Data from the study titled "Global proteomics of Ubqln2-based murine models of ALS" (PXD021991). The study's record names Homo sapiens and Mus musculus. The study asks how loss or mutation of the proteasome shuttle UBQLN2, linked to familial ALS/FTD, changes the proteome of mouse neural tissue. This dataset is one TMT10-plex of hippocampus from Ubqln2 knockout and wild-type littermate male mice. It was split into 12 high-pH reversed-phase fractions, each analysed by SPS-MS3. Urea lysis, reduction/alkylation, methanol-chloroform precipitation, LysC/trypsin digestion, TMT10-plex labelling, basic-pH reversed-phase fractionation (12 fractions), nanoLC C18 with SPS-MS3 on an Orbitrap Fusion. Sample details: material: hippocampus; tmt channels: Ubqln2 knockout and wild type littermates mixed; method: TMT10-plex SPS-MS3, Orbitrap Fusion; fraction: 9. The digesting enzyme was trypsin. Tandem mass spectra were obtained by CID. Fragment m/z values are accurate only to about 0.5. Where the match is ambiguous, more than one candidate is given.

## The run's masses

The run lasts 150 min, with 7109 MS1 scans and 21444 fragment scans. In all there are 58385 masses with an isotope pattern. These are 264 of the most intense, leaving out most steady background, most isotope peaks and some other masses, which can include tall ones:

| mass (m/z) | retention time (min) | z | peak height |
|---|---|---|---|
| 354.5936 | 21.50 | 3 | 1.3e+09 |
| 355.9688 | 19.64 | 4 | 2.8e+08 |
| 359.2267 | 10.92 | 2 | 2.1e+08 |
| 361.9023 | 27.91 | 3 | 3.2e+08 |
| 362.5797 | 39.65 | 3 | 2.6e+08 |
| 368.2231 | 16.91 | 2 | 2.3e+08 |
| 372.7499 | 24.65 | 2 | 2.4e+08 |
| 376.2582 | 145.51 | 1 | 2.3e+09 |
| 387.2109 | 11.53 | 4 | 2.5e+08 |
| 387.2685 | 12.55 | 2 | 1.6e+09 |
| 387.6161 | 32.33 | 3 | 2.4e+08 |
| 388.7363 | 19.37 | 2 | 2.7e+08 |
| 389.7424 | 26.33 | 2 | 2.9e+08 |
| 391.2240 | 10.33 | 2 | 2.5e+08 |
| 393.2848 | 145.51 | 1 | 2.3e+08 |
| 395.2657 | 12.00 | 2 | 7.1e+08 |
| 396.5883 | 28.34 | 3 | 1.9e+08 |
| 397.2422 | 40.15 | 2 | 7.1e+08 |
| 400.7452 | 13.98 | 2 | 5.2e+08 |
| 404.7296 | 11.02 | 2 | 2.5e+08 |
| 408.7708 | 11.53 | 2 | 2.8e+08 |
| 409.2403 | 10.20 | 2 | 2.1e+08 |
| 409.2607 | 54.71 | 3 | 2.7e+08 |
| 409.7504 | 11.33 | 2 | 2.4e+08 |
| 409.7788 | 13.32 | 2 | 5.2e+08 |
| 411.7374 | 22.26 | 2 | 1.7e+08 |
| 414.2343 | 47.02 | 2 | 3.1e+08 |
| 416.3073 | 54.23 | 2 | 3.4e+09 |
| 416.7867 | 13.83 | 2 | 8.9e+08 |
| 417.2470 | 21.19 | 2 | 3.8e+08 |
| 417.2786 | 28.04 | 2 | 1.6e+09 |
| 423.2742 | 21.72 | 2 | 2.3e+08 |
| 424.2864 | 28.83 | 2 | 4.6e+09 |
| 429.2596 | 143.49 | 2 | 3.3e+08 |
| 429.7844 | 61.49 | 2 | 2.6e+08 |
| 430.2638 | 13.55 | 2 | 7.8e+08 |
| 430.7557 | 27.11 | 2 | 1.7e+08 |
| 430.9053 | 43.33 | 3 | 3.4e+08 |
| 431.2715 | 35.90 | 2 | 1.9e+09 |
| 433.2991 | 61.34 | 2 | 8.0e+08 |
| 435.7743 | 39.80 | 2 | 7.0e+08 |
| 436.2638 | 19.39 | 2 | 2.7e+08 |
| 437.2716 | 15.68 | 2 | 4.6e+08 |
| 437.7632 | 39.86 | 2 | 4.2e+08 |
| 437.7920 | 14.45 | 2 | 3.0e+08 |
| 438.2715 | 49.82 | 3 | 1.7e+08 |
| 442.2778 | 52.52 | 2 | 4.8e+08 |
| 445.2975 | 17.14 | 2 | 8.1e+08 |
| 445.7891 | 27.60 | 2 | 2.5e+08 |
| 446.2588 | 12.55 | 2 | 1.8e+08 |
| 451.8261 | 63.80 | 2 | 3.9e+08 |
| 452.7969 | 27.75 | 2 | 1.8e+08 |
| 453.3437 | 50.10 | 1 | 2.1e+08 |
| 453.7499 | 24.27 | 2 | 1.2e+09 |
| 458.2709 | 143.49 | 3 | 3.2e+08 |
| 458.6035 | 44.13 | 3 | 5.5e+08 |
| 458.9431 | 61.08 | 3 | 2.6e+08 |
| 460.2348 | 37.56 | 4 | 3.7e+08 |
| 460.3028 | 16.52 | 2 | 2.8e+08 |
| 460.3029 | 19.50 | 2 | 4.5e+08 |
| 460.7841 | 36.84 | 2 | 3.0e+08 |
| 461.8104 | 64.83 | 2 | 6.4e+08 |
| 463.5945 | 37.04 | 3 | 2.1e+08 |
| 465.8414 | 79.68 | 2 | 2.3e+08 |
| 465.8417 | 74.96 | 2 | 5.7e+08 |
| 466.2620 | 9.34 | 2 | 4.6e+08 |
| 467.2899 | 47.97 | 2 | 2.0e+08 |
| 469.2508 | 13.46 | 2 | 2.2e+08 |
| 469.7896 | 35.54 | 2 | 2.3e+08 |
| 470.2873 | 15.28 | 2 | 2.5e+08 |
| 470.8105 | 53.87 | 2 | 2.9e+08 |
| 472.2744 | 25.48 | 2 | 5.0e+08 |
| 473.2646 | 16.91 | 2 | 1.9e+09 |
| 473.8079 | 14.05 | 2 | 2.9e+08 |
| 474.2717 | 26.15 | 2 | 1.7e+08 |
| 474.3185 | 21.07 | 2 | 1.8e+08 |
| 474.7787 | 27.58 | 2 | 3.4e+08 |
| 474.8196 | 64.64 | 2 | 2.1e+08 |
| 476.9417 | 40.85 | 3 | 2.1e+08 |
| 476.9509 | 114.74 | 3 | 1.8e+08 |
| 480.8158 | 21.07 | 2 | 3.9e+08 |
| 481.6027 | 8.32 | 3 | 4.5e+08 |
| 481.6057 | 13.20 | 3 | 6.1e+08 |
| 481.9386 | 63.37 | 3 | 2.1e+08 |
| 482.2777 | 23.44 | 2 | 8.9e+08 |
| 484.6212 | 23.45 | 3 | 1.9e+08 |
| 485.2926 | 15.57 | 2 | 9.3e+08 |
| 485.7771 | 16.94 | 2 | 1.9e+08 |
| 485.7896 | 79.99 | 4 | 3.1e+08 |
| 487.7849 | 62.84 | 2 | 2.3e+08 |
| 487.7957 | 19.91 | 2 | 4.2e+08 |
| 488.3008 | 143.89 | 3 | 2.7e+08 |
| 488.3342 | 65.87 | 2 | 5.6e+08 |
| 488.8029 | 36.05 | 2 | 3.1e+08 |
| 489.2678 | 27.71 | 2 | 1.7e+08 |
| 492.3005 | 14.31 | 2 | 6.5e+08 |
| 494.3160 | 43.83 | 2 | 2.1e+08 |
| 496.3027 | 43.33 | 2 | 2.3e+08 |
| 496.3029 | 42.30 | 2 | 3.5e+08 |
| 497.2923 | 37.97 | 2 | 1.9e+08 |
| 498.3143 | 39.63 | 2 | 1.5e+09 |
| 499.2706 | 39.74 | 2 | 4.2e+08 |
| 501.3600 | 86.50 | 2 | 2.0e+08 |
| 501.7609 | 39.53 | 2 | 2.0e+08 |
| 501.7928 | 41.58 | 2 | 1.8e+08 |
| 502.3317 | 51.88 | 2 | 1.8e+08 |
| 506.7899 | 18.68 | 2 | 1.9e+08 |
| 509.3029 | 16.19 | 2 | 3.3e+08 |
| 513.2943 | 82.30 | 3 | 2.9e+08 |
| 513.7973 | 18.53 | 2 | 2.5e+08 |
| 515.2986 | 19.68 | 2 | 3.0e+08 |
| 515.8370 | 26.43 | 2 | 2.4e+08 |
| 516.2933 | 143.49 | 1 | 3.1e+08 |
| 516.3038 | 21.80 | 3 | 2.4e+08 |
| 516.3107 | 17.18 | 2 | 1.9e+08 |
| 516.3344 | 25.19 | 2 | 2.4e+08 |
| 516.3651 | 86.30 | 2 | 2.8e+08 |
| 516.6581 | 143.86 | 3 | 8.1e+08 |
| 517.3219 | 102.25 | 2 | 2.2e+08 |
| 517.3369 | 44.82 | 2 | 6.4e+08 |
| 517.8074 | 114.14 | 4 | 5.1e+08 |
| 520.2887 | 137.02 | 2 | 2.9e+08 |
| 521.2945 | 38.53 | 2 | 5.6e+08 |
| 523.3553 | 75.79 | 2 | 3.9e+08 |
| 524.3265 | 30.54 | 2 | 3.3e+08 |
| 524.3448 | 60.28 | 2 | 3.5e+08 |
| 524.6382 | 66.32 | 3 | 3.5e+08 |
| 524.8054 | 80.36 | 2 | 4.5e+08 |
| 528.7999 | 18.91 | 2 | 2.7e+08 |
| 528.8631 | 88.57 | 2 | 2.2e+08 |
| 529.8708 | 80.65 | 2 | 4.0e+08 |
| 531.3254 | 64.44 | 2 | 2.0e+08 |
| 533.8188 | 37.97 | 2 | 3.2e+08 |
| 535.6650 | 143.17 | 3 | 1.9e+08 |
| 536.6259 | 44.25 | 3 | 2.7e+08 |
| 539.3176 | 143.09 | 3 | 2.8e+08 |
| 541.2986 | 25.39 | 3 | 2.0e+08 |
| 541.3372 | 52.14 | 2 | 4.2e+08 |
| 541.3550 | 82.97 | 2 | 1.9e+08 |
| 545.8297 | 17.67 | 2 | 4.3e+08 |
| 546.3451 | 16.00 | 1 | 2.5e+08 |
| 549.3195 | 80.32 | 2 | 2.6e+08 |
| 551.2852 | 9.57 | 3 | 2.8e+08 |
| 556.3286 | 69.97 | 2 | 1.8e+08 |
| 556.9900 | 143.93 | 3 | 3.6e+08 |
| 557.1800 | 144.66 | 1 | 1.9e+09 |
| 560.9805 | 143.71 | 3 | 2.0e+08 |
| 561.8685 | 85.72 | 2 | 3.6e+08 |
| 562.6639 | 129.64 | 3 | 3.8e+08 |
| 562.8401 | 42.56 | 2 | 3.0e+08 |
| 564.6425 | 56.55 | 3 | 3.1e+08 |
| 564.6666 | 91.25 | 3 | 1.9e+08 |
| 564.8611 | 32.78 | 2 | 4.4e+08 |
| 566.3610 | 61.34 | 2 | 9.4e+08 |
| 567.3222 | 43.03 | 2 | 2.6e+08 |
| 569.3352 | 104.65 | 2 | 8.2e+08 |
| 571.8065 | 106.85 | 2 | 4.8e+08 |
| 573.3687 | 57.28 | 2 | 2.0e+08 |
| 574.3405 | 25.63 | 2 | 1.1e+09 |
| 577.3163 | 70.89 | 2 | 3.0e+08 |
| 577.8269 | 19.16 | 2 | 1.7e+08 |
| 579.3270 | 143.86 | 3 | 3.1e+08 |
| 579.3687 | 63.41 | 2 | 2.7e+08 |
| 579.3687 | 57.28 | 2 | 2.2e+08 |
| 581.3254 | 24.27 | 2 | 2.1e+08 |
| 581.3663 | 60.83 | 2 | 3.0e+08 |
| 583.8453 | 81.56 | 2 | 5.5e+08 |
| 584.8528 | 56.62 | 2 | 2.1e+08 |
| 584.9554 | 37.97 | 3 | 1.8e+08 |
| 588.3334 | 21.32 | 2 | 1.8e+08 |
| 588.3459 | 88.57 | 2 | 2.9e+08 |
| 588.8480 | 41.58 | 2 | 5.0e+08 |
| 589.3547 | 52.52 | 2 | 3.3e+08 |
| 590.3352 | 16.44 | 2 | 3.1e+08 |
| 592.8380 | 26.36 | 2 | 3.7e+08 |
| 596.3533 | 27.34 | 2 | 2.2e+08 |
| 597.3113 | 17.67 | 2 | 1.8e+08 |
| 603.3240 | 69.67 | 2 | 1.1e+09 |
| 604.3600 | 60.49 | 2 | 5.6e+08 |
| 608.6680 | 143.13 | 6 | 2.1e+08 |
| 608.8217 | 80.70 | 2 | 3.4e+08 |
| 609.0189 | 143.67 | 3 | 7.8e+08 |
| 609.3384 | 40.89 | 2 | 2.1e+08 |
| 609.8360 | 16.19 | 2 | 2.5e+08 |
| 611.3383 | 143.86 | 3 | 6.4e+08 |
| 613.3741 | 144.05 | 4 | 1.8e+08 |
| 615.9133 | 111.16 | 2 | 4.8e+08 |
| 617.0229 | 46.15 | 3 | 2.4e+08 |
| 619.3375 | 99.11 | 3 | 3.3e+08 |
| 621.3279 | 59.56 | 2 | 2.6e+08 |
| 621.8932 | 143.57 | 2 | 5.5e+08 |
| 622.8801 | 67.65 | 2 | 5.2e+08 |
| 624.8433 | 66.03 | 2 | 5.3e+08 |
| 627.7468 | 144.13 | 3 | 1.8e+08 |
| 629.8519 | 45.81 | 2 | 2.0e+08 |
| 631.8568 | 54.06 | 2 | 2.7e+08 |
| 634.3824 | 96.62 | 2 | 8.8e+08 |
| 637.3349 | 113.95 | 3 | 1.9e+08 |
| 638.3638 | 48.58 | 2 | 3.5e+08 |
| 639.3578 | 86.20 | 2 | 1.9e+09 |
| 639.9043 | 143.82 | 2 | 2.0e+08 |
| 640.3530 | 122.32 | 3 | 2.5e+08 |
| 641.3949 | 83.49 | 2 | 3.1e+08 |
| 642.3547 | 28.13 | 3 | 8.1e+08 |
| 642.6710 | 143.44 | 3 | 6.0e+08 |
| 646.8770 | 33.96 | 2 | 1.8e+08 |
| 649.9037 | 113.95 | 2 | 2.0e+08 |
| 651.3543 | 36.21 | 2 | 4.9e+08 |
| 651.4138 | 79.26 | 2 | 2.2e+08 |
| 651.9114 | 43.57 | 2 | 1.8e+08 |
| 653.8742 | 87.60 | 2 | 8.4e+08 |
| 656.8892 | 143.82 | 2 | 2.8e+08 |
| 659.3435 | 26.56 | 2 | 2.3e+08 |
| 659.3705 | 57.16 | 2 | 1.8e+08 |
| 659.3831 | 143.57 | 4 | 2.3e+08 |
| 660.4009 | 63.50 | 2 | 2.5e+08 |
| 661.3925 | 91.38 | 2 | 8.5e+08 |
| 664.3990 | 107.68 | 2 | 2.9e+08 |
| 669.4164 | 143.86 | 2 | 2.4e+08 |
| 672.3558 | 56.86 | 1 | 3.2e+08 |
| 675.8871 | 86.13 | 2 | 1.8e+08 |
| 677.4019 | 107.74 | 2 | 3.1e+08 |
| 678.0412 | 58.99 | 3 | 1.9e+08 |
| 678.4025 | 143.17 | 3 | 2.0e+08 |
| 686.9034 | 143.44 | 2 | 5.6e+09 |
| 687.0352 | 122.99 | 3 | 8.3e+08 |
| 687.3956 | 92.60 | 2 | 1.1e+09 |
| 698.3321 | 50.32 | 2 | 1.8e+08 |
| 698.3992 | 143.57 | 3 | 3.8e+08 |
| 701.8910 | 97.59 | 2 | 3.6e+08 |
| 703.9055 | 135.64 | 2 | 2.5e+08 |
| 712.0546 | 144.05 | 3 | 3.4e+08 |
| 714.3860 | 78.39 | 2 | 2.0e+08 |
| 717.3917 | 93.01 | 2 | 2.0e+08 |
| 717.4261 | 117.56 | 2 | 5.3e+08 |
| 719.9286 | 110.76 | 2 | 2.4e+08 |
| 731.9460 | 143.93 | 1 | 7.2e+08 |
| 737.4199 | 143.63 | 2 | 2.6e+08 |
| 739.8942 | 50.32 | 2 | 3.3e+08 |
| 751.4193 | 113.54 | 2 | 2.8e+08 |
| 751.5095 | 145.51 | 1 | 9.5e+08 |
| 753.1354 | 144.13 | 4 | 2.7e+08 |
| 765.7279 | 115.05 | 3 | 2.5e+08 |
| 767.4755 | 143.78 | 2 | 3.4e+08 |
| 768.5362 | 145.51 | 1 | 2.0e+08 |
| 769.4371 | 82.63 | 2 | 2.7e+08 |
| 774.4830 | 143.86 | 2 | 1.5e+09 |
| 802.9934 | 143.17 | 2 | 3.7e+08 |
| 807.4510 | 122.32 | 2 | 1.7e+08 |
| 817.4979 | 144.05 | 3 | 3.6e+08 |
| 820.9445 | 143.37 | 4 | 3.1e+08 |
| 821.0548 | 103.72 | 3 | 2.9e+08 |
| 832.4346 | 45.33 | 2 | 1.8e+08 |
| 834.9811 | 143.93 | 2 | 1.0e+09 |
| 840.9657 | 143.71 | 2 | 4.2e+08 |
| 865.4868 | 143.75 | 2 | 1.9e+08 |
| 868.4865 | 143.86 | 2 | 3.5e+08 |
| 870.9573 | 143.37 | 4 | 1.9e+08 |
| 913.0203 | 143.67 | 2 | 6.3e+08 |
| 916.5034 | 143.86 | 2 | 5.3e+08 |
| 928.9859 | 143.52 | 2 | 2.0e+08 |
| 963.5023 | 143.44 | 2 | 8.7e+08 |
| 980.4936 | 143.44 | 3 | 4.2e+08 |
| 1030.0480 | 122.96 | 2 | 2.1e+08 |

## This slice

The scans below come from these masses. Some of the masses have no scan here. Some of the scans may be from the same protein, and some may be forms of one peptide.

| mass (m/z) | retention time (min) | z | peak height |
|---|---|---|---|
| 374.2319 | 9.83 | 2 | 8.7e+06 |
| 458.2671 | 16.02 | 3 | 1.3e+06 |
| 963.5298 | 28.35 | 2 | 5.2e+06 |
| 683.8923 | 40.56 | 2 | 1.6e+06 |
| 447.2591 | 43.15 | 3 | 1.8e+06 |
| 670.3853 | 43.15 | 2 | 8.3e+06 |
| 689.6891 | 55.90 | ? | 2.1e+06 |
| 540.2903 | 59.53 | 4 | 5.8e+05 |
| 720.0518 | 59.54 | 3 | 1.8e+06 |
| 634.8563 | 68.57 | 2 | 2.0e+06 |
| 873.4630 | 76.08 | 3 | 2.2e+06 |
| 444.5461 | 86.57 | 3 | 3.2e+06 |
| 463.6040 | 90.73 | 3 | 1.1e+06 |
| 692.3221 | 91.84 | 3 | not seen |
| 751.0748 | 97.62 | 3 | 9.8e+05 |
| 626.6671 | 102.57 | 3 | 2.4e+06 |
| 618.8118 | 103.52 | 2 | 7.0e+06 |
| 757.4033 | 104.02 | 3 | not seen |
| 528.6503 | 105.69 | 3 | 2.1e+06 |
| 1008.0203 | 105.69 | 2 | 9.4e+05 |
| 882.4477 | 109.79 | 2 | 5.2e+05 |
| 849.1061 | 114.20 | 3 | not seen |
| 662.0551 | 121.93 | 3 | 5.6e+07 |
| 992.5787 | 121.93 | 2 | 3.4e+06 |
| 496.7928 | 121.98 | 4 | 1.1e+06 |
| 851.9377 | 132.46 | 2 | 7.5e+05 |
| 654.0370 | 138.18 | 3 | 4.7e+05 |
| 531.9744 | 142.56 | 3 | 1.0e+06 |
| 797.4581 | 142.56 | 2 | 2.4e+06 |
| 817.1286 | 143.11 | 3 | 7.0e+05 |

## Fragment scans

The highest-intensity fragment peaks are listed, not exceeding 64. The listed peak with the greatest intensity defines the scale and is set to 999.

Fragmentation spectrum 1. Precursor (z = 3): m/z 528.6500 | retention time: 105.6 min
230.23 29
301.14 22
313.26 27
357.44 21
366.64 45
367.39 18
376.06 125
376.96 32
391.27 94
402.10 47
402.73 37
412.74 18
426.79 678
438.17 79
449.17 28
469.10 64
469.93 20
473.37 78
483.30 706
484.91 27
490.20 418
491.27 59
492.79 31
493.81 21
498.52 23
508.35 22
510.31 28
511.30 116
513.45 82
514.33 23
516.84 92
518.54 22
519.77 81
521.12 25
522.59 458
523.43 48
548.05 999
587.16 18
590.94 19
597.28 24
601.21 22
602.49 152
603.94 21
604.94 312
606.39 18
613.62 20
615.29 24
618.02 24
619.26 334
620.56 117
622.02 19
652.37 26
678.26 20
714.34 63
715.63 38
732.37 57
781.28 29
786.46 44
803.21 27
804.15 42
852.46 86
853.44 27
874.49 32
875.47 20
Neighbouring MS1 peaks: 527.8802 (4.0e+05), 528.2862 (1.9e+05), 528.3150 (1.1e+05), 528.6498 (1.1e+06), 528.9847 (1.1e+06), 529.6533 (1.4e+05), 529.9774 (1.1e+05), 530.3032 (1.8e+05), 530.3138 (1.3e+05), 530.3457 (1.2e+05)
Candidate: [TMT6plex]-HMVLAALENK[TMT6plex], probability 0.99
From: N-alpha-acetyltransferase 10 (Naa10, Q9QY36)
Ions assigned: 376.06: y1, 376.96: y1 isotope, 391.27: b5^2, 426.79: b6^2, 483.30: b7^2, 490.20: y2, 491.27: y2 isotope, 522.59: precursor-H2O^3, 548.05: b8^2, 597.28: b3, 604.94: b9^2, 619.26: y3, 714.34: y4-H2O, 732.37: y4, 781.28: b5, 852.46: b6, 853.44: b6 isotope, 874.49: y6, 875.47: y6 isotope

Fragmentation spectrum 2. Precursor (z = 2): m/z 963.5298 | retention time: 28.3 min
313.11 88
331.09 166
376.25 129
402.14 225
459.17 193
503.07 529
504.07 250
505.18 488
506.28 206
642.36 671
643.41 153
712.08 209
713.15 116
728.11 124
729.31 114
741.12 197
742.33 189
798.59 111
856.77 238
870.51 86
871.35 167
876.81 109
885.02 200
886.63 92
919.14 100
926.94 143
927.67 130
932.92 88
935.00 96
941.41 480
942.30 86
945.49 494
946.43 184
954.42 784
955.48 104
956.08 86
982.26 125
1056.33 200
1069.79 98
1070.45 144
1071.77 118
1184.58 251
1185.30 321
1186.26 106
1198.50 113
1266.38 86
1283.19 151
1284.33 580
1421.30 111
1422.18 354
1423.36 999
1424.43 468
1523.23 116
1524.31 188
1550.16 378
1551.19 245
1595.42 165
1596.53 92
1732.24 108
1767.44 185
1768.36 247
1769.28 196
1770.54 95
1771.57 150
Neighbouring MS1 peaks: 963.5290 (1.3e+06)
Candidate: none found

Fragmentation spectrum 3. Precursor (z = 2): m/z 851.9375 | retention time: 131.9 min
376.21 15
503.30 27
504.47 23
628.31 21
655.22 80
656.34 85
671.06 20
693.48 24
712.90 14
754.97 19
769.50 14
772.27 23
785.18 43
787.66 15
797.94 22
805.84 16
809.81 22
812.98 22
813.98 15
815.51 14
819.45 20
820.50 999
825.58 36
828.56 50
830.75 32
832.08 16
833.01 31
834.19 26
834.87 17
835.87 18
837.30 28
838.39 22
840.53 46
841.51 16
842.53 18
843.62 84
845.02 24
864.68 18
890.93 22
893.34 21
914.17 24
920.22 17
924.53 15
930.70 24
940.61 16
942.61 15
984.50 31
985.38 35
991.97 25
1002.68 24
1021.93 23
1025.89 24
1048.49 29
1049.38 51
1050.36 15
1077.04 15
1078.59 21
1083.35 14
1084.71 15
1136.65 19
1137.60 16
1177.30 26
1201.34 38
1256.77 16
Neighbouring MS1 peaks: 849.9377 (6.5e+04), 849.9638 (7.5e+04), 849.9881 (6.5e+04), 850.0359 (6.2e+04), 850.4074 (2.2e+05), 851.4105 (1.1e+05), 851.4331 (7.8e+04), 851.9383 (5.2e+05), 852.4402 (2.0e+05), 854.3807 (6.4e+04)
Candidate: [TMT6plex]-SADM[Oxidation]VALDGFLYR, probability 0.25
From: Kelch repeat and BTB domain-containing protein 11 (Kbtbd11, Q8BNW9), if the peptide is right
Ions assigned: 503.30: b3, 655.22: y5, 820.50: b6, 1048.49: b8

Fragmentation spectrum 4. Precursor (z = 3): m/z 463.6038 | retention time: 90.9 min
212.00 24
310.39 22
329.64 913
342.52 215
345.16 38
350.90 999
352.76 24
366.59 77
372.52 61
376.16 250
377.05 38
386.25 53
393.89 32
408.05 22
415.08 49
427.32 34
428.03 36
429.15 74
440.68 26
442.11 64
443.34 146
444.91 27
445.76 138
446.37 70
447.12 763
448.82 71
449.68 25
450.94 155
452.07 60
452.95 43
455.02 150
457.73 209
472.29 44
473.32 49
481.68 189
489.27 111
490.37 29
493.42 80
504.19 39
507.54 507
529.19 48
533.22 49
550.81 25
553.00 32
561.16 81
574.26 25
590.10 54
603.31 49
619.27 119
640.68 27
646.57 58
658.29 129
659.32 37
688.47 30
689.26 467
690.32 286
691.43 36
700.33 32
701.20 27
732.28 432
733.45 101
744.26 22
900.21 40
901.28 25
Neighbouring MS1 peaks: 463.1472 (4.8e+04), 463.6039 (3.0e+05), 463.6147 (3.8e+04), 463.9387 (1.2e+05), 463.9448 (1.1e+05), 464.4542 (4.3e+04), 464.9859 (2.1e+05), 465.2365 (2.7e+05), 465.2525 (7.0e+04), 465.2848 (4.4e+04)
Candidate: [TMT6plex]-VC[Carbamidomethyl]EAVPGAK[TMT6plex], probability 0.70; alternatively [TMT6plex]-VC[Carbamidomethyl]EAPVGAK[TMT6plex], probability 0.25
These differ by one swap of neighbours.
From: SHC-transforming protein 3 (Shc3, Q61120) (or a close relative), if the peptide is right
Ions assigned (top candidate): 350.90: y5^2, 376.16: y1, 377.05: y1 isotope, 443.34: b6^2, 447.12: y2, 450.94: y7^2, 457.73: precursor-H2O^3, 489.27: b2, 490.37: b2 isotope, 504.19: y3, 507.54: b8^2, 689.26: b4, 700.33: y5

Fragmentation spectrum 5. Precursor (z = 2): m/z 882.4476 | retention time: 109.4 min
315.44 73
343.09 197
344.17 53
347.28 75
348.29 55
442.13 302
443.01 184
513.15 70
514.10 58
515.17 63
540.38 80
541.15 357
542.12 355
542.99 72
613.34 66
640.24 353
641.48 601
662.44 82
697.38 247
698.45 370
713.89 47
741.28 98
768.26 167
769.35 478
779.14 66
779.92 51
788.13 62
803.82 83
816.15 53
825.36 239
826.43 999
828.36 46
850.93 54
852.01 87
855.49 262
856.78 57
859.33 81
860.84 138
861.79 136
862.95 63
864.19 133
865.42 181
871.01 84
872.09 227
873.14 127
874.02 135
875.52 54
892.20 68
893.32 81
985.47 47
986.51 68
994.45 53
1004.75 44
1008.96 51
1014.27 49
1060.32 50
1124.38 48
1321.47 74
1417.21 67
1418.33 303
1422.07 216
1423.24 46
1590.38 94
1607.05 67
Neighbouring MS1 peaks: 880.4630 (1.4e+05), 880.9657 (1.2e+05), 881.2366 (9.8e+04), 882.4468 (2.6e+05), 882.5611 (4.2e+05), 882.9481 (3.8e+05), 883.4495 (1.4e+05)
Candidate: [TMT6plex]-ITALEDISTEDGDR, probability 0.25
From: Centromere/kinetochore protein zw10 homolog (Zw10, O54692), if the peptide is right
Ions assigned: 343.09: b1, 347.28: y3, 515.17: b3, 779.14: y7, 872.09: b6, 873.14: b6 isotope, 892.20: y8, 985.47: b7

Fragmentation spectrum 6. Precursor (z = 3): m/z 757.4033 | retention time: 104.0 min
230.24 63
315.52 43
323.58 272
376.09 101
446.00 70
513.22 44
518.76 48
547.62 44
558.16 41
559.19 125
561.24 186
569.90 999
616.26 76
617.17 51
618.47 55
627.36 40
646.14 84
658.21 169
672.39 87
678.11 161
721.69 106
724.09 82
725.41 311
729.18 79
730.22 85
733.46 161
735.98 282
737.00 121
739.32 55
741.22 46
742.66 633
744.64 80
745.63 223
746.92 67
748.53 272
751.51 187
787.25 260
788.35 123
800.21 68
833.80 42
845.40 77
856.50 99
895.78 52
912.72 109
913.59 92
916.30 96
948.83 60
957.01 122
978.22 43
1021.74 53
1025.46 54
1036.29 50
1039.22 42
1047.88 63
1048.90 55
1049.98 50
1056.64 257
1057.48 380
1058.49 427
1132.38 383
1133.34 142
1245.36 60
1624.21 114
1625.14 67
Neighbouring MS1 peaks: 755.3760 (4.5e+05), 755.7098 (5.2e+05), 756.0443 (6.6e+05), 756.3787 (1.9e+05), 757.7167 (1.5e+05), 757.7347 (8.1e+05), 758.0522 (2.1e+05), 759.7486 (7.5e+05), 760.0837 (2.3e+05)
Candidate: [TMT6plex]-SEILDETDLYTDNRK[TMT6plex], probability 0.99
From: Metal transporter (Cnnm1, A0A286YDL2)
Ions assigned: 323.58: y3^2, 376.09: y1, 446.00: b2, 513.22: y6^2, 559.19: b3, 561.24: y7-NH3^2 or y7-H2O^2, 569.90: y7^2, 627.36: y8^2, 646.14: y3, 672.39: b4, 678.11: y9^2, 733.46: y10-H2O^2, 742.66: y10^2, 751.51: precursor-H2O^3, 787.25: b5, 788.35: b5 isotope, 845.40: y5-NH3, 856.50: y12^2, 912.72: y13^2, 916.30: b6, 1025.46: y6, 1132.38: b8, 1133.34: b8 isotope, 1245.36: b9

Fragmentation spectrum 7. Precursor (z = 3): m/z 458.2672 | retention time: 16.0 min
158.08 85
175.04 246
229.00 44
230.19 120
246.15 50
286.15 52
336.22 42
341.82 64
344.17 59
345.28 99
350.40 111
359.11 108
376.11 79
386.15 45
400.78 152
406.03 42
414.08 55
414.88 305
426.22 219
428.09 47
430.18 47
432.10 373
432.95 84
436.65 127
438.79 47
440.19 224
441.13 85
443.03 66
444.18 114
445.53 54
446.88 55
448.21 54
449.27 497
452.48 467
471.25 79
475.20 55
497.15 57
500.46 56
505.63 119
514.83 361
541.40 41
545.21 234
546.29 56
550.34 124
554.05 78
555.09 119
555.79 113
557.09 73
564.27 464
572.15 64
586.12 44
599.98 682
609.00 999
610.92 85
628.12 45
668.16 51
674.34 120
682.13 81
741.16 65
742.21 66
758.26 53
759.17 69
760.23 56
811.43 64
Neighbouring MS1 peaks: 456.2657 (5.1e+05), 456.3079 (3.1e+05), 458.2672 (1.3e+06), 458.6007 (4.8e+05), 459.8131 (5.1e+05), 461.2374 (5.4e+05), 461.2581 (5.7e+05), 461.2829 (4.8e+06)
Candidate: [TMT6plex]-RQGQELSVAR, probability 0.99
From: UBX domain-containing protein 1 (Ubxn1, Q922Y1)
Ions assigned: 158.08: y1-NH3, 175.04: y1, 246.15: y2, 345.28: y3, 350.40: b4^2, 386.15: b1, 414.88: b5^2, 430.18: y8^2, 432.10: y4, 432.95: y4 isotope, 452.48: precursor-H2O^3, 471.25: b6^2, 514.83: b7^2, 545.21: y5, 546.29: y5 isotope, 555.79: b8-NH3^2 or b8-H2O^2, 564.27: b8^2, 599.98: b9^2, 674.34: y6

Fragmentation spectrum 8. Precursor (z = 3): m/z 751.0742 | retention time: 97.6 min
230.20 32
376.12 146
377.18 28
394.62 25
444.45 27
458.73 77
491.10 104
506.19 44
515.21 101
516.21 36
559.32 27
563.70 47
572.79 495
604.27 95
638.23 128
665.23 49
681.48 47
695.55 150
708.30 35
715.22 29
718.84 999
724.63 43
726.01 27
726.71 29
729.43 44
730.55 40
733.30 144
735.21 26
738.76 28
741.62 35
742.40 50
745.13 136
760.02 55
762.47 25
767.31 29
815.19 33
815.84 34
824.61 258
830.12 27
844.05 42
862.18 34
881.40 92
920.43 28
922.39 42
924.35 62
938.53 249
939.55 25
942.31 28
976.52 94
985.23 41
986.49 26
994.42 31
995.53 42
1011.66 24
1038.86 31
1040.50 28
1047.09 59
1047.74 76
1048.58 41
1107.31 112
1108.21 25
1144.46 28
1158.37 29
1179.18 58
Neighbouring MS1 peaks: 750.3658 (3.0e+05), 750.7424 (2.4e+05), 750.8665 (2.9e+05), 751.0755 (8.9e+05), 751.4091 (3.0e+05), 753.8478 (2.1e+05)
Candidate: [TMT6plex]-K[TMT6plex]EAELDMNEELDK[TMT6plex], probability 0.99
From: Platelet-activating factor acetylhydrolase IB subunit beta (Pafah1b1, P63005)
Ions assigned: 376.12: y1, 377.18: y1 isotope, 491.10: y2, 515.21: b5^2, 559.32: a1, 572.79: b6^2, 604.27: y3, 638.23: b7^2, 695.55: b8^2, 733.30: y4, 745.13: precursor-H2O^3, 824.61: b10^2, 881.40: b11^2, 938.53: b12^2, 976.52: y6, 1107.31: y7, 1108.21: y7 isotope, 1144.46: b6

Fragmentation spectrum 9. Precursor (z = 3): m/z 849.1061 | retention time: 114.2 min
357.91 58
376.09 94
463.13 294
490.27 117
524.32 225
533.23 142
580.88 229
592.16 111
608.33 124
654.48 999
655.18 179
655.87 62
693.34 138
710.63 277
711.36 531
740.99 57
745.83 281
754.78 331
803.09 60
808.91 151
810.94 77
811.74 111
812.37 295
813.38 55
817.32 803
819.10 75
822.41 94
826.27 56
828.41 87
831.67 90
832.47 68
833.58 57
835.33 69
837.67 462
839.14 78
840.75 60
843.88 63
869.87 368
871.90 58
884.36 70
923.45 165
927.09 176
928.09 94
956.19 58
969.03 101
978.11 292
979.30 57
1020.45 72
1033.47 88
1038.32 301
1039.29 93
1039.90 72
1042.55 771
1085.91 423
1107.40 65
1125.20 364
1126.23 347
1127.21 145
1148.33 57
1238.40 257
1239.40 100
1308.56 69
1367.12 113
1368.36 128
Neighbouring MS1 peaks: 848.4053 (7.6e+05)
Candidate: [TMT6plex]-QLHLEGASLELSDDDTESK[TMT6plex], probability 0.50; alternatively [TMT6plex]-QLHIEGASLELSDDDTESK[TMT6plex], probability 0.50
The I/L forms fit the peaks equally well.
From: Myosin-10 (Myh10, Q61879)
Ions assigned (top candidate): 376.09: y1, 463.13: y2, 533.23: b8^2, 580.88: b9-H2O^2, 592.16: y3, 608.33: b3, 654.48: b10^2, 693.34: y4, 711.36: b11^2, 740.99: y11^2, 745.83: b12-NH3^2 or b12-H2O^2, 754.78: b12^2, 810.94: y13-H2O^2, 812.37: b13^2, 822.41: a5, 869.87: b14^2, 923.45: y6, 927.09: b15^2, 1020.45: y7-H2O, 1033.47: b17-NH3^2 or b17-H2O^2, 1038.32: y7, 1039.29: y7 isotope, 1085.91: b18^2, 1107.40: y8-H2O, 1125.20: y8, 1238.40: y9, 1239.40: y9 isotope

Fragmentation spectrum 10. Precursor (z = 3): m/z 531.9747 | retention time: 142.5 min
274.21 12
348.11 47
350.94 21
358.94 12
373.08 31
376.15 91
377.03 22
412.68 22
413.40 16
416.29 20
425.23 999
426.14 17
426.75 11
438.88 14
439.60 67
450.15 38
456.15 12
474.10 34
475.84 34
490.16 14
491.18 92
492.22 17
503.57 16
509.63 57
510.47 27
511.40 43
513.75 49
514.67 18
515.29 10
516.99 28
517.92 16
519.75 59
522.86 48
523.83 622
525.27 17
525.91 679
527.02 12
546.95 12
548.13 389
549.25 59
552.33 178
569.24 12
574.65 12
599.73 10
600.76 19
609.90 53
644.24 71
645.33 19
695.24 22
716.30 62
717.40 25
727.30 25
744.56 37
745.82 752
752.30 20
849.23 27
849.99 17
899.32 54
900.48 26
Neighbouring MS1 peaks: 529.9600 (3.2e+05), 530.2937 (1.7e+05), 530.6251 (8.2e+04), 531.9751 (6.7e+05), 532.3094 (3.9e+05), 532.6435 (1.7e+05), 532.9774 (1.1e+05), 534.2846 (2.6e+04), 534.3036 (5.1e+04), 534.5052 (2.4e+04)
Candidate: [TMT6plex]-ILGMTPGFGDK[TMT6plex], probability 0.99
From: Glutamate dehydrogenase 1, mitochondrial (Glud1, P26443)
Ions assigned: 373.08: b5^2, 376.15: y1, 377.03: y1 isotope, 425.23: y6^2, 450.15: b7^2, 475.84: y7^2, 491.18: y2, 492.22: y2 isotope, 523.83: b8^2, 525.91: precursor-H2O^3, 548.13: y3, 549.25: y3 isotope, 552.33: b9^2, 609.90: b10^2, 644.24: b4, 645.33: b4 isotope, 695.24: y4, 727.30: b5-H2O, 752.30: y5, 849.23: y6, 899.32: b7, 900.48: b7 isotope

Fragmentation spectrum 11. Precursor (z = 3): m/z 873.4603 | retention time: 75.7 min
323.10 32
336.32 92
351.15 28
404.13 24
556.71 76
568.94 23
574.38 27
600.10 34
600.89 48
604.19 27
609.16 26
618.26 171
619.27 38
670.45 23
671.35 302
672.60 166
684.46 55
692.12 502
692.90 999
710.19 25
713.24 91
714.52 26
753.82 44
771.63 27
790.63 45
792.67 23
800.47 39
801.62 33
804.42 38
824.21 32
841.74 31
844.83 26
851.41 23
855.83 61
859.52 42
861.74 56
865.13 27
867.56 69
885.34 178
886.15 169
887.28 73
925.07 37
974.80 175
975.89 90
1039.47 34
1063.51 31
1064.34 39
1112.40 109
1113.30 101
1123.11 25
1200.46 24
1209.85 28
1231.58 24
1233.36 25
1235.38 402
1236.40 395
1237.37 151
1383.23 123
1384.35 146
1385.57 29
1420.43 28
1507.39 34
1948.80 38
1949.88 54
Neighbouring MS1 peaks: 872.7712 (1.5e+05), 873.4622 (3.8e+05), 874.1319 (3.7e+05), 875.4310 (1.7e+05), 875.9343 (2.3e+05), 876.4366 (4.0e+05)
Candidate: [TMT6plex]-SSPPATDPGPVPSSPSQEPPTK[TMT6plex], probability 0.99
From: UBX domain-containing protein 1 (Ubxn1, Q922Y1)
Ions assigned: 336.32: y4^2, 404.13: b2, 556.71: y8^2, 574.38: y3, 618.26: b11^2, 671.35: y4, 692.12: y11^2, 710.19: b13^2, 753.82: b14^2, 790.63: y13^2, 800.47: y5, 885.34: b7, 925.07: y16^2, 974.80: b18^2, 1039.47: b9, 1112.40: y8, 1235.38: b11, 1949.88: y17

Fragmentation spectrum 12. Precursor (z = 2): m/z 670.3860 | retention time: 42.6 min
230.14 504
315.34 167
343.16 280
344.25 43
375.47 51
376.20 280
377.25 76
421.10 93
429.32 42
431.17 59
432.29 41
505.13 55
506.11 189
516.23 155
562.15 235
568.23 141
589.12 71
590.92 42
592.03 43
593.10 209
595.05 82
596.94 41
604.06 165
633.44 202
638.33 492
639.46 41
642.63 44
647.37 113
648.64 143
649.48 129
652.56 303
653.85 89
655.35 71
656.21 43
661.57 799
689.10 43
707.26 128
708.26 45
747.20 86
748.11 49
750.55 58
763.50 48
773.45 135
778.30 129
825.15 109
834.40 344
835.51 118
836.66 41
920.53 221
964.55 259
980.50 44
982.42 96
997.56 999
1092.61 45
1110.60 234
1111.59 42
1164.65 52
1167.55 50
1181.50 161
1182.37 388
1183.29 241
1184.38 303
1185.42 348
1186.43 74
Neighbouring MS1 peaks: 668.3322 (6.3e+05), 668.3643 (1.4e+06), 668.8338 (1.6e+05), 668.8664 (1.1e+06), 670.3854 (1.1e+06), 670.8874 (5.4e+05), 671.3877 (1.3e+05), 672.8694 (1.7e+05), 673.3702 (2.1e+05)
Candidate: [TMT6plex]-IYSNAGEK[TMT6plex], probability 0.99
From: Metabotropic glutamate receptor 1 (Grm1, P97772)
Ions assigned: 315.34: a1, 343.16: b1, 376.20: y1, 377.25: y1 isotope, 505.13: y2, 506.11: b2, 562.15: y3, 593.10: b3, 633.44: y4, 661.57: precursor-H2O^2, 707.26: b4, 708.26: b4 isotope, 747.20: y5, 748.11: y5 isotope, 778.30: b5, 834.40: y6, 964.55: b7, 980.50: y7-NH3, 997.56: y7

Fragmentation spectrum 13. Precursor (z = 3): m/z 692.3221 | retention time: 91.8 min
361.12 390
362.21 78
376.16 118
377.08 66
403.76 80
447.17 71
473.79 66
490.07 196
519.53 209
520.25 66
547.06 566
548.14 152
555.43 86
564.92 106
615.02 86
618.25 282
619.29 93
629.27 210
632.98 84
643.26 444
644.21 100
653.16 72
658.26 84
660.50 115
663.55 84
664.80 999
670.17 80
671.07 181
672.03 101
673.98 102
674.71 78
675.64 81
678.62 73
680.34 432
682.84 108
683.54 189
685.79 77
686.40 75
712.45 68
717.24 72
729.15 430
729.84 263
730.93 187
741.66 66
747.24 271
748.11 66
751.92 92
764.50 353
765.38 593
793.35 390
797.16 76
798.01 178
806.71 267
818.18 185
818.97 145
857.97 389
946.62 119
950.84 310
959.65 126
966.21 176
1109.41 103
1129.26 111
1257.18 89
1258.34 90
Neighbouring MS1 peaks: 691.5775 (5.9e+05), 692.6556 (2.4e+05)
Candidate: [TMT6plex]-GDAAVYC[Carbamidomethyl]YQAEAGEWR, probability 0.99
From: Kelch repeat and BTB domain-containing protein 11 (Kbtbd11, Q8BNW9)
Ions assigned: 361.12: y2, 362.21: y2 isotope, 403.76: b6^2, 473.79: y8^2, 490.07: y3, 547.06: y4, 548.14: y4 isotope, 555.43: y9^2, 618.25: y5, 619.29: y5 isotope, 629.27: b9^2, 643.26: b5, 644.21: b5 isotope, 664.80: b10^2, 686.40: precursor-H2O^3, 717.24: y11^2, 729.15: b11^2, 747.24: y6, 748.11: y6 isotope, 764.50: b12^2, 793.35: b13^2, 818.18: y7, 857.97: b14^2, 950.84: b15^2, 966.21: b7, 1109.41: y9, 1129.26: b8

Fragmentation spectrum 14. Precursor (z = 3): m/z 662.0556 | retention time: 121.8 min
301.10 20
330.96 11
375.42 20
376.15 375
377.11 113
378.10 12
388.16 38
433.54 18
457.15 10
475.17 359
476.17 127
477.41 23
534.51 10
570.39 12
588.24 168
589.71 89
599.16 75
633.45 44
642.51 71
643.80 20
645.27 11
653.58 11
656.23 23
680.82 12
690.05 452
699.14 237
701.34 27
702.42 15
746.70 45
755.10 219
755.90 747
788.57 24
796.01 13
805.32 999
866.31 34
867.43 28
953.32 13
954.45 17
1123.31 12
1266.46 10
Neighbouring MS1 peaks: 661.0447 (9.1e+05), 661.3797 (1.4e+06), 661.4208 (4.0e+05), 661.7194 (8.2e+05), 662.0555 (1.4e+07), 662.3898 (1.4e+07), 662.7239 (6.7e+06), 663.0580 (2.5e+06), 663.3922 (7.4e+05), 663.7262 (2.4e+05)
Candidate: [TMT6plex]-ASPGPGGLSGGESLLVK[TMT6plex], probability 0.99
From: Striatin-4 (Strn4, P58404)
Ions assigned: 301.10: b1, 376.15: y1, 377.11: y1 isotope, 388.16: b2, 475.17: y2, 476.17: y2 isotope, 588.24: y3, 589.71: b12-H2O^2, 599.16: b12^2, 633.45: b13-H2O^2, 642.51: b13^2, 656.23: precursor-H2O^3, 690.05: b14-H2O^2, 699.14: b14^2, 701.34: y4, 702.42: y4 isotope, 755.90: b15^2, 788.57: y5, 805.32: b16^2, 866.31: b8

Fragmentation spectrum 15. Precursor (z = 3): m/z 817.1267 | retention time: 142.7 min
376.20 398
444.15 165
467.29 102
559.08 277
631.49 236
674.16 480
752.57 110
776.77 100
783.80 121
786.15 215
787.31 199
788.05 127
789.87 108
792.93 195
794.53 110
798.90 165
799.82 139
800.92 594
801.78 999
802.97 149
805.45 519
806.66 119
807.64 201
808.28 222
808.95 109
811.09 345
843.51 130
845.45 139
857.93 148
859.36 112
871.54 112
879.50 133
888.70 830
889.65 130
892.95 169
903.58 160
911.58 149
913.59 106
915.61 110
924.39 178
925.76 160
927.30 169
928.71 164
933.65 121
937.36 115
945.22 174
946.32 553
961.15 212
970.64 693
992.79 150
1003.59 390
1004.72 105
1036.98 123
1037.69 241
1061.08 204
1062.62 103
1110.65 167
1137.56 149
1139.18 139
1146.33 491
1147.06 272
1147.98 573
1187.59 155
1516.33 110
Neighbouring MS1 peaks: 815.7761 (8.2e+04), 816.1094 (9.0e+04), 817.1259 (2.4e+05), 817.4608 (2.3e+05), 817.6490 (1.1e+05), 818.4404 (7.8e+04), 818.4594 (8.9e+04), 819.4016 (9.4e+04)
Candidate: [TMT6plex]-VDDDLGTIESLEEAK[TMT6plex]K[TMT6plex], probability 0.99
From: Myosin-10 (Myh10, Q61879)
Ions assigned: 376.20: y1, 444.15: b2, 467.29: y4^2, 559.08: b3, 674.16: b4, 811.09: precursor-H2O^3, 888.70: y12^2, 927.30: b7-H2O, 933.65: y4, 945.22: b7, 946.32: y13^2, 1003.59: y14^2, 1037.69: b15^2, 1061.08: y15^2, 1062.62: y5, 1187.59: b9

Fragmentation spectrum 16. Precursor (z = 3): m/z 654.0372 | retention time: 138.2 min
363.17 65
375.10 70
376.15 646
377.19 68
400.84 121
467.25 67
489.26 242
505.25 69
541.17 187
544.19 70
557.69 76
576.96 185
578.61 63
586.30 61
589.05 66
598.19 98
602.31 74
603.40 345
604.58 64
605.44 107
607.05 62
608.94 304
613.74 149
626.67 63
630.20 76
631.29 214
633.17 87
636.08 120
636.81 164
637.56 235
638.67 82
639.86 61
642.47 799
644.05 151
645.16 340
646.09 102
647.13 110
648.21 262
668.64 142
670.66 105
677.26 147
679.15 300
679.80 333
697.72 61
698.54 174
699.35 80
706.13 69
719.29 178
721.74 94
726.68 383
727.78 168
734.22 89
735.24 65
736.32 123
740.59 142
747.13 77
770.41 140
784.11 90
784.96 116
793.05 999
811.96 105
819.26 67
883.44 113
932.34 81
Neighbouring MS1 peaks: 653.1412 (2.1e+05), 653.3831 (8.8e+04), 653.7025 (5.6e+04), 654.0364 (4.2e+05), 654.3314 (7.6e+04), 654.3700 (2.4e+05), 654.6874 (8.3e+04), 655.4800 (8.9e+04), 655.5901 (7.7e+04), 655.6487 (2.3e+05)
Candidate: [TMT6plex]-AENLLLDNNMNIK[TMT6plex], probability 0.99
From: Serine/threonine-protein kinase SIK2 (Sik2, Q8CFH6)
Ions assigned: 376.15: y1, 377.19: y1 isotope, 489.26: y2, 544.19: b3, 586.30: y3-NH3, 603.40: y3, 604.58: y3 isotope, 613.74: b9^2, 648.21: precursor-H2O^3, 679.80: b10^2, 734.22: y4, 736.32: b11^2, 770.41: b5, 793.05: b12^2, 883.44: b6

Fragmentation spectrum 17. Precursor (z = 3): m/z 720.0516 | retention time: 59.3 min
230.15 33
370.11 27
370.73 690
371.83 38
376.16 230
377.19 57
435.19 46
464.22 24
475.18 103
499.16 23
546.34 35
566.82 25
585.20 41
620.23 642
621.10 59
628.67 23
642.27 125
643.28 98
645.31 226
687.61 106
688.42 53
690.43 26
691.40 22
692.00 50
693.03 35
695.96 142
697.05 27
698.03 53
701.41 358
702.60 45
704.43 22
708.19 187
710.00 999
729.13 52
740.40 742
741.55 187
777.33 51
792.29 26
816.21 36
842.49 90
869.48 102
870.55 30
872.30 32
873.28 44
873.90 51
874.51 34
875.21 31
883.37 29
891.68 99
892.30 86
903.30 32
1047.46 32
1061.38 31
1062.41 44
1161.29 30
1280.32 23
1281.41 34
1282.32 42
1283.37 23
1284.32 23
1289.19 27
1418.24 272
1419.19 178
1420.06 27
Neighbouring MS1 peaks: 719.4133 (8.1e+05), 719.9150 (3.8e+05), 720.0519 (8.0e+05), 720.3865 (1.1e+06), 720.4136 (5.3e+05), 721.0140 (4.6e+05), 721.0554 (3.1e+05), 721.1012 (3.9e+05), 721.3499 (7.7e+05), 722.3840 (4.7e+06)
Candidate: [TMT6plex]-ESPVSSSSGNQEPPAVK[TMT6plex], probability 0.99
From: DmX-like protein 1 (Dmxl1, Q6PNC0)
Ions assigned: 370.73: y5^2, 376.16: y1, 377.19: y1 isotope, 435.19: y6^2, 475.18: y2, 499.16: y7^2, 546.34: y3, 642.27: b4, 643.28: y4, 645.31: b11^2, 710.00: b12^2, 740.40: y5, 741.55: y5 isotope, 816.21: b6, 842.49: b15^2, 869.48: y6, 870.55: y6 isotope, 892.30: b16^2, 903.30: b7, 1047.46: b9, 1161.29: b10

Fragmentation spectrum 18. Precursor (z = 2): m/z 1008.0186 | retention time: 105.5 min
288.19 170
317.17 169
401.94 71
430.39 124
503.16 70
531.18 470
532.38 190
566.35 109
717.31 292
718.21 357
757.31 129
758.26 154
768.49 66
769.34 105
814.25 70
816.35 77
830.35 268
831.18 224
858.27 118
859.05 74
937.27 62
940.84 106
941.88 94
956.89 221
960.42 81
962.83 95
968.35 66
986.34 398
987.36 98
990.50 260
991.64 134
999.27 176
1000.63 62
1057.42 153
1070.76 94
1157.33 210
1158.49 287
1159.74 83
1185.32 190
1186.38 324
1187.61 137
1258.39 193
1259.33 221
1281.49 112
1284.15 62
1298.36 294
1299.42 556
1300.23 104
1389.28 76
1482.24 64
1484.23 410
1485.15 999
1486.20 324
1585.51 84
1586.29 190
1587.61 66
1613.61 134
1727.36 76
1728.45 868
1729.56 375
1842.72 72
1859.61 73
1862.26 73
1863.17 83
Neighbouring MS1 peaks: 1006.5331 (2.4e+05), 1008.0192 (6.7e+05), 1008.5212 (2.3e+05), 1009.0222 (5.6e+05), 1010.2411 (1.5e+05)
Candidate: [TMT6plex]-SITPETPTEIPC[Carbamidomethyl]GDIR, probability 0.99
From: Sodium-dependent serotonin transporter (Slc6a4, Q60857)
Ions assigned: 288.19: y2, 317.17: b1, 401.94: a2, 503.16: a3, 531.18: b3, 717.31: y6, 757.31: b5, 830.35: y7 or a6, 858.27: b6, 937.27: b7-H2O, 1157.33: y10, 1185.32: b9, 1258.39: y11, 1298.36: b10, 1484.23: y13, 1585.51: y14

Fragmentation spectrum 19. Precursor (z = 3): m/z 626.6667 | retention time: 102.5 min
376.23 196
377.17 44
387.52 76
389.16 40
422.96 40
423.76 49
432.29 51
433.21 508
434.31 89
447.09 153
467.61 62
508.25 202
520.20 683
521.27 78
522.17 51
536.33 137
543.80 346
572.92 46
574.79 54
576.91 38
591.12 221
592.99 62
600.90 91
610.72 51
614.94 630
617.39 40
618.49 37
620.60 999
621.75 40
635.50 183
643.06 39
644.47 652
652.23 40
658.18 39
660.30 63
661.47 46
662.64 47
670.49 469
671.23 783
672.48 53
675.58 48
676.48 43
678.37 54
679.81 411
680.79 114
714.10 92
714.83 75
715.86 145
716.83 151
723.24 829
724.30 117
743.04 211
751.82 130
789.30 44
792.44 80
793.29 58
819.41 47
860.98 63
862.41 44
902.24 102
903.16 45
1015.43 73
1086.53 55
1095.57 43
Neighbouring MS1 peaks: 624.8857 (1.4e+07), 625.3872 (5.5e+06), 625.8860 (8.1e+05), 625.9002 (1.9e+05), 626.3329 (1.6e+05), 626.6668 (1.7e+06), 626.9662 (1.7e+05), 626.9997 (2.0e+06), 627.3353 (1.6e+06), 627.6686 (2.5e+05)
Candidate: [TMT6plex]-DELADEIANSASGK[TMT6plex], probability 0.99
From: Myosin-10 (Myh10, Q61879)
Ions assigned: 376.23: y1, 377.17: y1 isotope, 432.29: y7^2, 433.21: y2, 434.31: y2 isotope, 508.25: b7^2, 520.20: y3, 521.27: y3 isotope, 543.80: b8^2, 591.12: y4, 600.90: b9^2, 610.72: y10^2, 620.60: precursor-H2O^3, 635.50: b10-H2O^2, 644.47: b10^2, 658.18: b4, 660.30: y5-H2O, 678.37: y5, 679.81: b11^2, 723.24: b12^2, 743.04: b13-H2O^2, 751.82: b13^2, 792.44: y6, 902.24: b6, 903.16: b6 isotope, 1015.43: b7, 1086.53: b8

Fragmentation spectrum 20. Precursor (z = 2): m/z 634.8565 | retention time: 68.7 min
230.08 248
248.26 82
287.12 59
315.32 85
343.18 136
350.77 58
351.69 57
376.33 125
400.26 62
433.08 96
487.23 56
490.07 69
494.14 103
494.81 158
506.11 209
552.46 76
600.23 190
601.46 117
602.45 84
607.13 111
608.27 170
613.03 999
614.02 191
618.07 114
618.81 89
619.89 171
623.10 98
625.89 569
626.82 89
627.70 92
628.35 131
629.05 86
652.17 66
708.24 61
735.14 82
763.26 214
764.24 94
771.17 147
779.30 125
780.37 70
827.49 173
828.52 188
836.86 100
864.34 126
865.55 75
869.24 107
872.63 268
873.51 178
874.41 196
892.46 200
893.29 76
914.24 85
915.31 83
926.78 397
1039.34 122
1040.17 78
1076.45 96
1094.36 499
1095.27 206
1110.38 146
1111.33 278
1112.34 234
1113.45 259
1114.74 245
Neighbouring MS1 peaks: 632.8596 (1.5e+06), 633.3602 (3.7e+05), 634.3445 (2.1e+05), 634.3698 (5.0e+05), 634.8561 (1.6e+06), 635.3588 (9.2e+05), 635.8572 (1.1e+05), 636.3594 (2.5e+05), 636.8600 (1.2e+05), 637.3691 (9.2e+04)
Candidate: [TMT6plex]-IYTTALSDR, probability 0.98
From: E3 ubiquitin-protein ligase MYCBP2 (Mycbp2, Q7TPH6)
Ions assigned: 315.32: a1, 343.18: b1, 490.07: y4, 506.11: b2, 607.13: b3, 625.89: precursor-H2O^2, 708.24: b4, 763.26: y7, 764.24: y7 isotope, 779.30: b5, 780.37: b5 isotope, 874.41: b6-H2O, 892.46: b6, 893.29: b6 isotope, 926.78: y8, 1076.45: b8-H2O, 1094.36: b8, 1095.27: b8 isotope

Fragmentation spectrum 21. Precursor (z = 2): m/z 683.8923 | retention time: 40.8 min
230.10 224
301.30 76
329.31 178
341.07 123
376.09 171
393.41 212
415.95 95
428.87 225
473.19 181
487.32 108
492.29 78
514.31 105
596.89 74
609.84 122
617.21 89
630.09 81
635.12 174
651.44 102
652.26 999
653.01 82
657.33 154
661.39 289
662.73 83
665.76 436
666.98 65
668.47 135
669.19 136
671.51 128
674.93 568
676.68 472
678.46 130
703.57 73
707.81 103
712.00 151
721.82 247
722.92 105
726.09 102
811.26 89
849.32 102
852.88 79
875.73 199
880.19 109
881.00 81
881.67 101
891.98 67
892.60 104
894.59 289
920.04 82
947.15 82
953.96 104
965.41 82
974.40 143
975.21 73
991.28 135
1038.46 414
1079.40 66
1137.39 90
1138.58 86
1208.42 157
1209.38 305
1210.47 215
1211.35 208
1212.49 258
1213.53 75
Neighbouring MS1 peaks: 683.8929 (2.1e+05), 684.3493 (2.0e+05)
Candidate: [TMT6plex]-VSAGTSC[Carbamidomethyl]VK[TMT6plex], probability 0.90
From: Methionyl-tRNA formyltransferase, mitochondrial (Mtfmt, Q9D799)
Ions assigned: 301.30: a1, 329.31: b1, 376.09: y1, 415.95: b2, 487.32: b3, 617.21: y3-H2O or a5, 635.12: y3, 674.93: precursor-H2O^2, 880.19: y6, 991.28: b8, 1038.46: y8

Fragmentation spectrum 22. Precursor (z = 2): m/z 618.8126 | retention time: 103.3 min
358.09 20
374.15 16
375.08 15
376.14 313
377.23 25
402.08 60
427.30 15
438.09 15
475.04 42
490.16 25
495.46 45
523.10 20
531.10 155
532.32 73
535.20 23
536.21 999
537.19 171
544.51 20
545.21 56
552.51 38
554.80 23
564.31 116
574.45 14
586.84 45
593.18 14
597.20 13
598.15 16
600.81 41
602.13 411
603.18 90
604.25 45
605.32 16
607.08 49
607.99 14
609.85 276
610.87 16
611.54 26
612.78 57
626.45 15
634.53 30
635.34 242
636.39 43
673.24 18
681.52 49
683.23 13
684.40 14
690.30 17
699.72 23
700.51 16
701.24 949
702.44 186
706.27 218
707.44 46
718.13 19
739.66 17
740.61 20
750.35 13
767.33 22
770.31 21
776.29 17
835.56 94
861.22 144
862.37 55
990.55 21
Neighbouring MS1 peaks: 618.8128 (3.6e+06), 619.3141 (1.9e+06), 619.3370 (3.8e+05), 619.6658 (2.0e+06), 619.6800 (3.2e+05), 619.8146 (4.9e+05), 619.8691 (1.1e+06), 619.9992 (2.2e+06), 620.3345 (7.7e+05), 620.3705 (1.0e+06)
Candidate: [Acetyl]-MDLEAVC[Carbamidomethyl]K[TMT6plex], probability 0.99
From: Phosphoacetylglucosamine mutase (Pgm3, Q9CYR6)
Ions assigned: 376.14: y1, 377.23: y1 isotope, 402.08: b3, 531.10: b4, 536.21: y2, 537.19: y2 isotope, 602.13: b5, 603.18: b5 isotope, 609.85: precursor-H2O^2, 635.34: y3, 636.39: y3 isotope, 701.24: b6, 702.44: b6 isotope, 706.27: y4, 707.44: y4 isotope, 861.22: b7, 862.37: b7 isotope

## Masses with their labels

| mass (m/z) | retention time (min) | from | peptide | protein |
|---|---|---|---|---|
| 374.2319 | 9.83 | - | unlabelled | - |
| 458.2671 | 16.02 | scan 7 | [TMT6plex]-RQGQELSVAR | Ubxn1 |
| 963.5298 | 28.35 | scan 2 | unlabelled | - |
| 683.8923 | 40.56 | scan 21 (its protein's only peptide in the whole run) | [TMT6plex]-VSAGTSC[Carbamidomethyl]VK[TMT6plex] | Mtfmt (rests on one peptide) |
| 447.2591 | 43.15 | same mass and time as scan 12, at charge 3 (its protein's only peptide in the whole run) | [TMT6plex]-IYSNAGEK[TMT6plex] | Grm1 (rests on one peptide) |
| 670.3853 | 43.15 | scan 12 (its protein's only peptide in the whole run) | [TMT6plex]-IYSNAGEK[TMT6plex] | Grm1 (rests on one peptide) |
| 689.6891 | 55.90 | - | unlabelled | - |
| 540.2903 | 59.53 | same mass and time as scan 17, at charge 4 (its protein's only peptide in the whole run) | [TMT6plex]-ESPVSSSSGNQEPPAVK[TMT6plex] | Dmxl1 (rests on one peptide) |
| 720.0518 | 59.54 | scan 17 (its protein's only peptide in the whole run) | [TMT6plex]-ESPVSSSSGNQEPPAVK[TMT6plex] | Dmxl1 (rests on one peptide) |
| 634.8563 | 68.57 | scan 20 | [TMT6plex]-IYTTALSDR | Mycbp2 |
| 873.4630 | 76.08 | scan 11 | [TMT6plex]-SSPPATDPGPVPSSPSQEPPTK[TMT6plex] | Ubxn1 |
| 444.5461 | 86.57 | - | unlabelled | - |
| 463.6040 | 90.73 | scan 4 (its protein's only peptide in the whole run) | [TMT6plex]-VC[Carbamidomethyl]EAVPGAK[TMT6plex] (uncertain) | Shc3 (or a close relative), if the peptide is right (rests on one peptide) |
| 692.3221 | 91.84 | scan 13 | [TMT6plex]-GDAAVYC[Carbamidomethyl]YQAEAGEWR | Kbtbd11 |
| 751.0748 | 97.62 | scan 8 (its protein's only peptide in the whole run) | [TMT6plex]-K[TMT6plex]EAELDMNEELDK[TMT6plex] | Pafah1b1 (rests on one peptide) |
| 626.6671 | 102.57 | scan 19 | [TMT6plex]-DELADEIANSASGK[TMT6plex] | Myh10 |
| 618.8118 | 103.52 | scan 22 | [Acetyl]-MDLEAVC[Carbamidomethyl]K[TMT6plex] | Pgm3 |
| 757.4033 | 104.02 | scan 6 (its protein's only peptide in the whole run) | [TMT6plex]-SEILDETDLYTDNRK[TMT6plex] | Cnnm1 (rests on one peptide) |
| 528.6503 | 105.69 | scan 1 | [TMT6plex]-HMVLAALENK[TMT6plex] | Naa10 |
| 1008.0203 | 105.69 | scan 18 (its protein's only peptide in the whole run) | [TMT6plex]-SITPETPTEIPC[Carbamidomethyl]GDIR | Slc6a4 (rests on one peptide) |
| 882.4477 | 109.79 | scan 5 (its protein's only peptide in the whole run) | [TMT6plex]-ITALEDISTEDGDR (only a guess) | Zw10, if the peptide is right (rests on one peptide) |
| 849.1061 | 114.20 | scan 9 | [TMT6plex]-QLHLEGASLELSDDDTESK[TMT6plex] (I or L uncertain) | Myh10 |
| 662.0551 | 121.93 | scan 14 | [TMT6plex]-ASPGPGGLSGGESLLVK[TMT6plex] | Strn4 |
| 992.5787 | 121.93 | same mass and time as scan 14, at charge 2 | [TMT6plex]-ASPGPGGLSGGESLLVK[TMT6plex] | Strn4 |
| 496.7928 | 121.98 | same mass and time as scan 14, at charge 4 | [TMT6plex]-ASPGPGGLSGGESLLVK[TMT6plex] | Strn4 |
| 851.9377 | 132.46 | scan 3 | [TMT6plex]-SADM[Oxidation]VALDGFLYR (only a guess) | Kbtbd11, if the peptide is right |
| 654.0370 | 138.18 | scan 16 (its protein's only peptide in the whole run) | [TMT6plex]-AENLLLDNNMNIK[TMT6plex] | Sik2 (rests on one peptide) |
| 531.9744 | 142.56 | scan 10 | [TMT6plex]-ILGMTPGFGDK[TMT6plex] | Glud1 |
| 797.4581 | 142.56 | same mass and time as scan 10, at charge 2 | [TMT6plex]-ILGMTPGFGDK[TMT6plex] | Glud1 |
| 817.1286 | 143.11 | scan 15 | [TMT6plex]-VDDDLGTIESLEEAK[TMT6plex]K[TMT6plex] | Myh10 |

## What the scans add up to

- Scans 7 and 11: 2 peptides of UBX domain-containing protein 1 (Ubxn1, Q922Y1). These scans cover residues 126-135 and 187-208 of its 297 residues.
- Scans 9, 15 and 19: 3 peptides of Myosin-10 (Myh10, Q61879). These scans cover residues 1380-1395, 1711-1724 and 1945-1963 of its 1976 residues.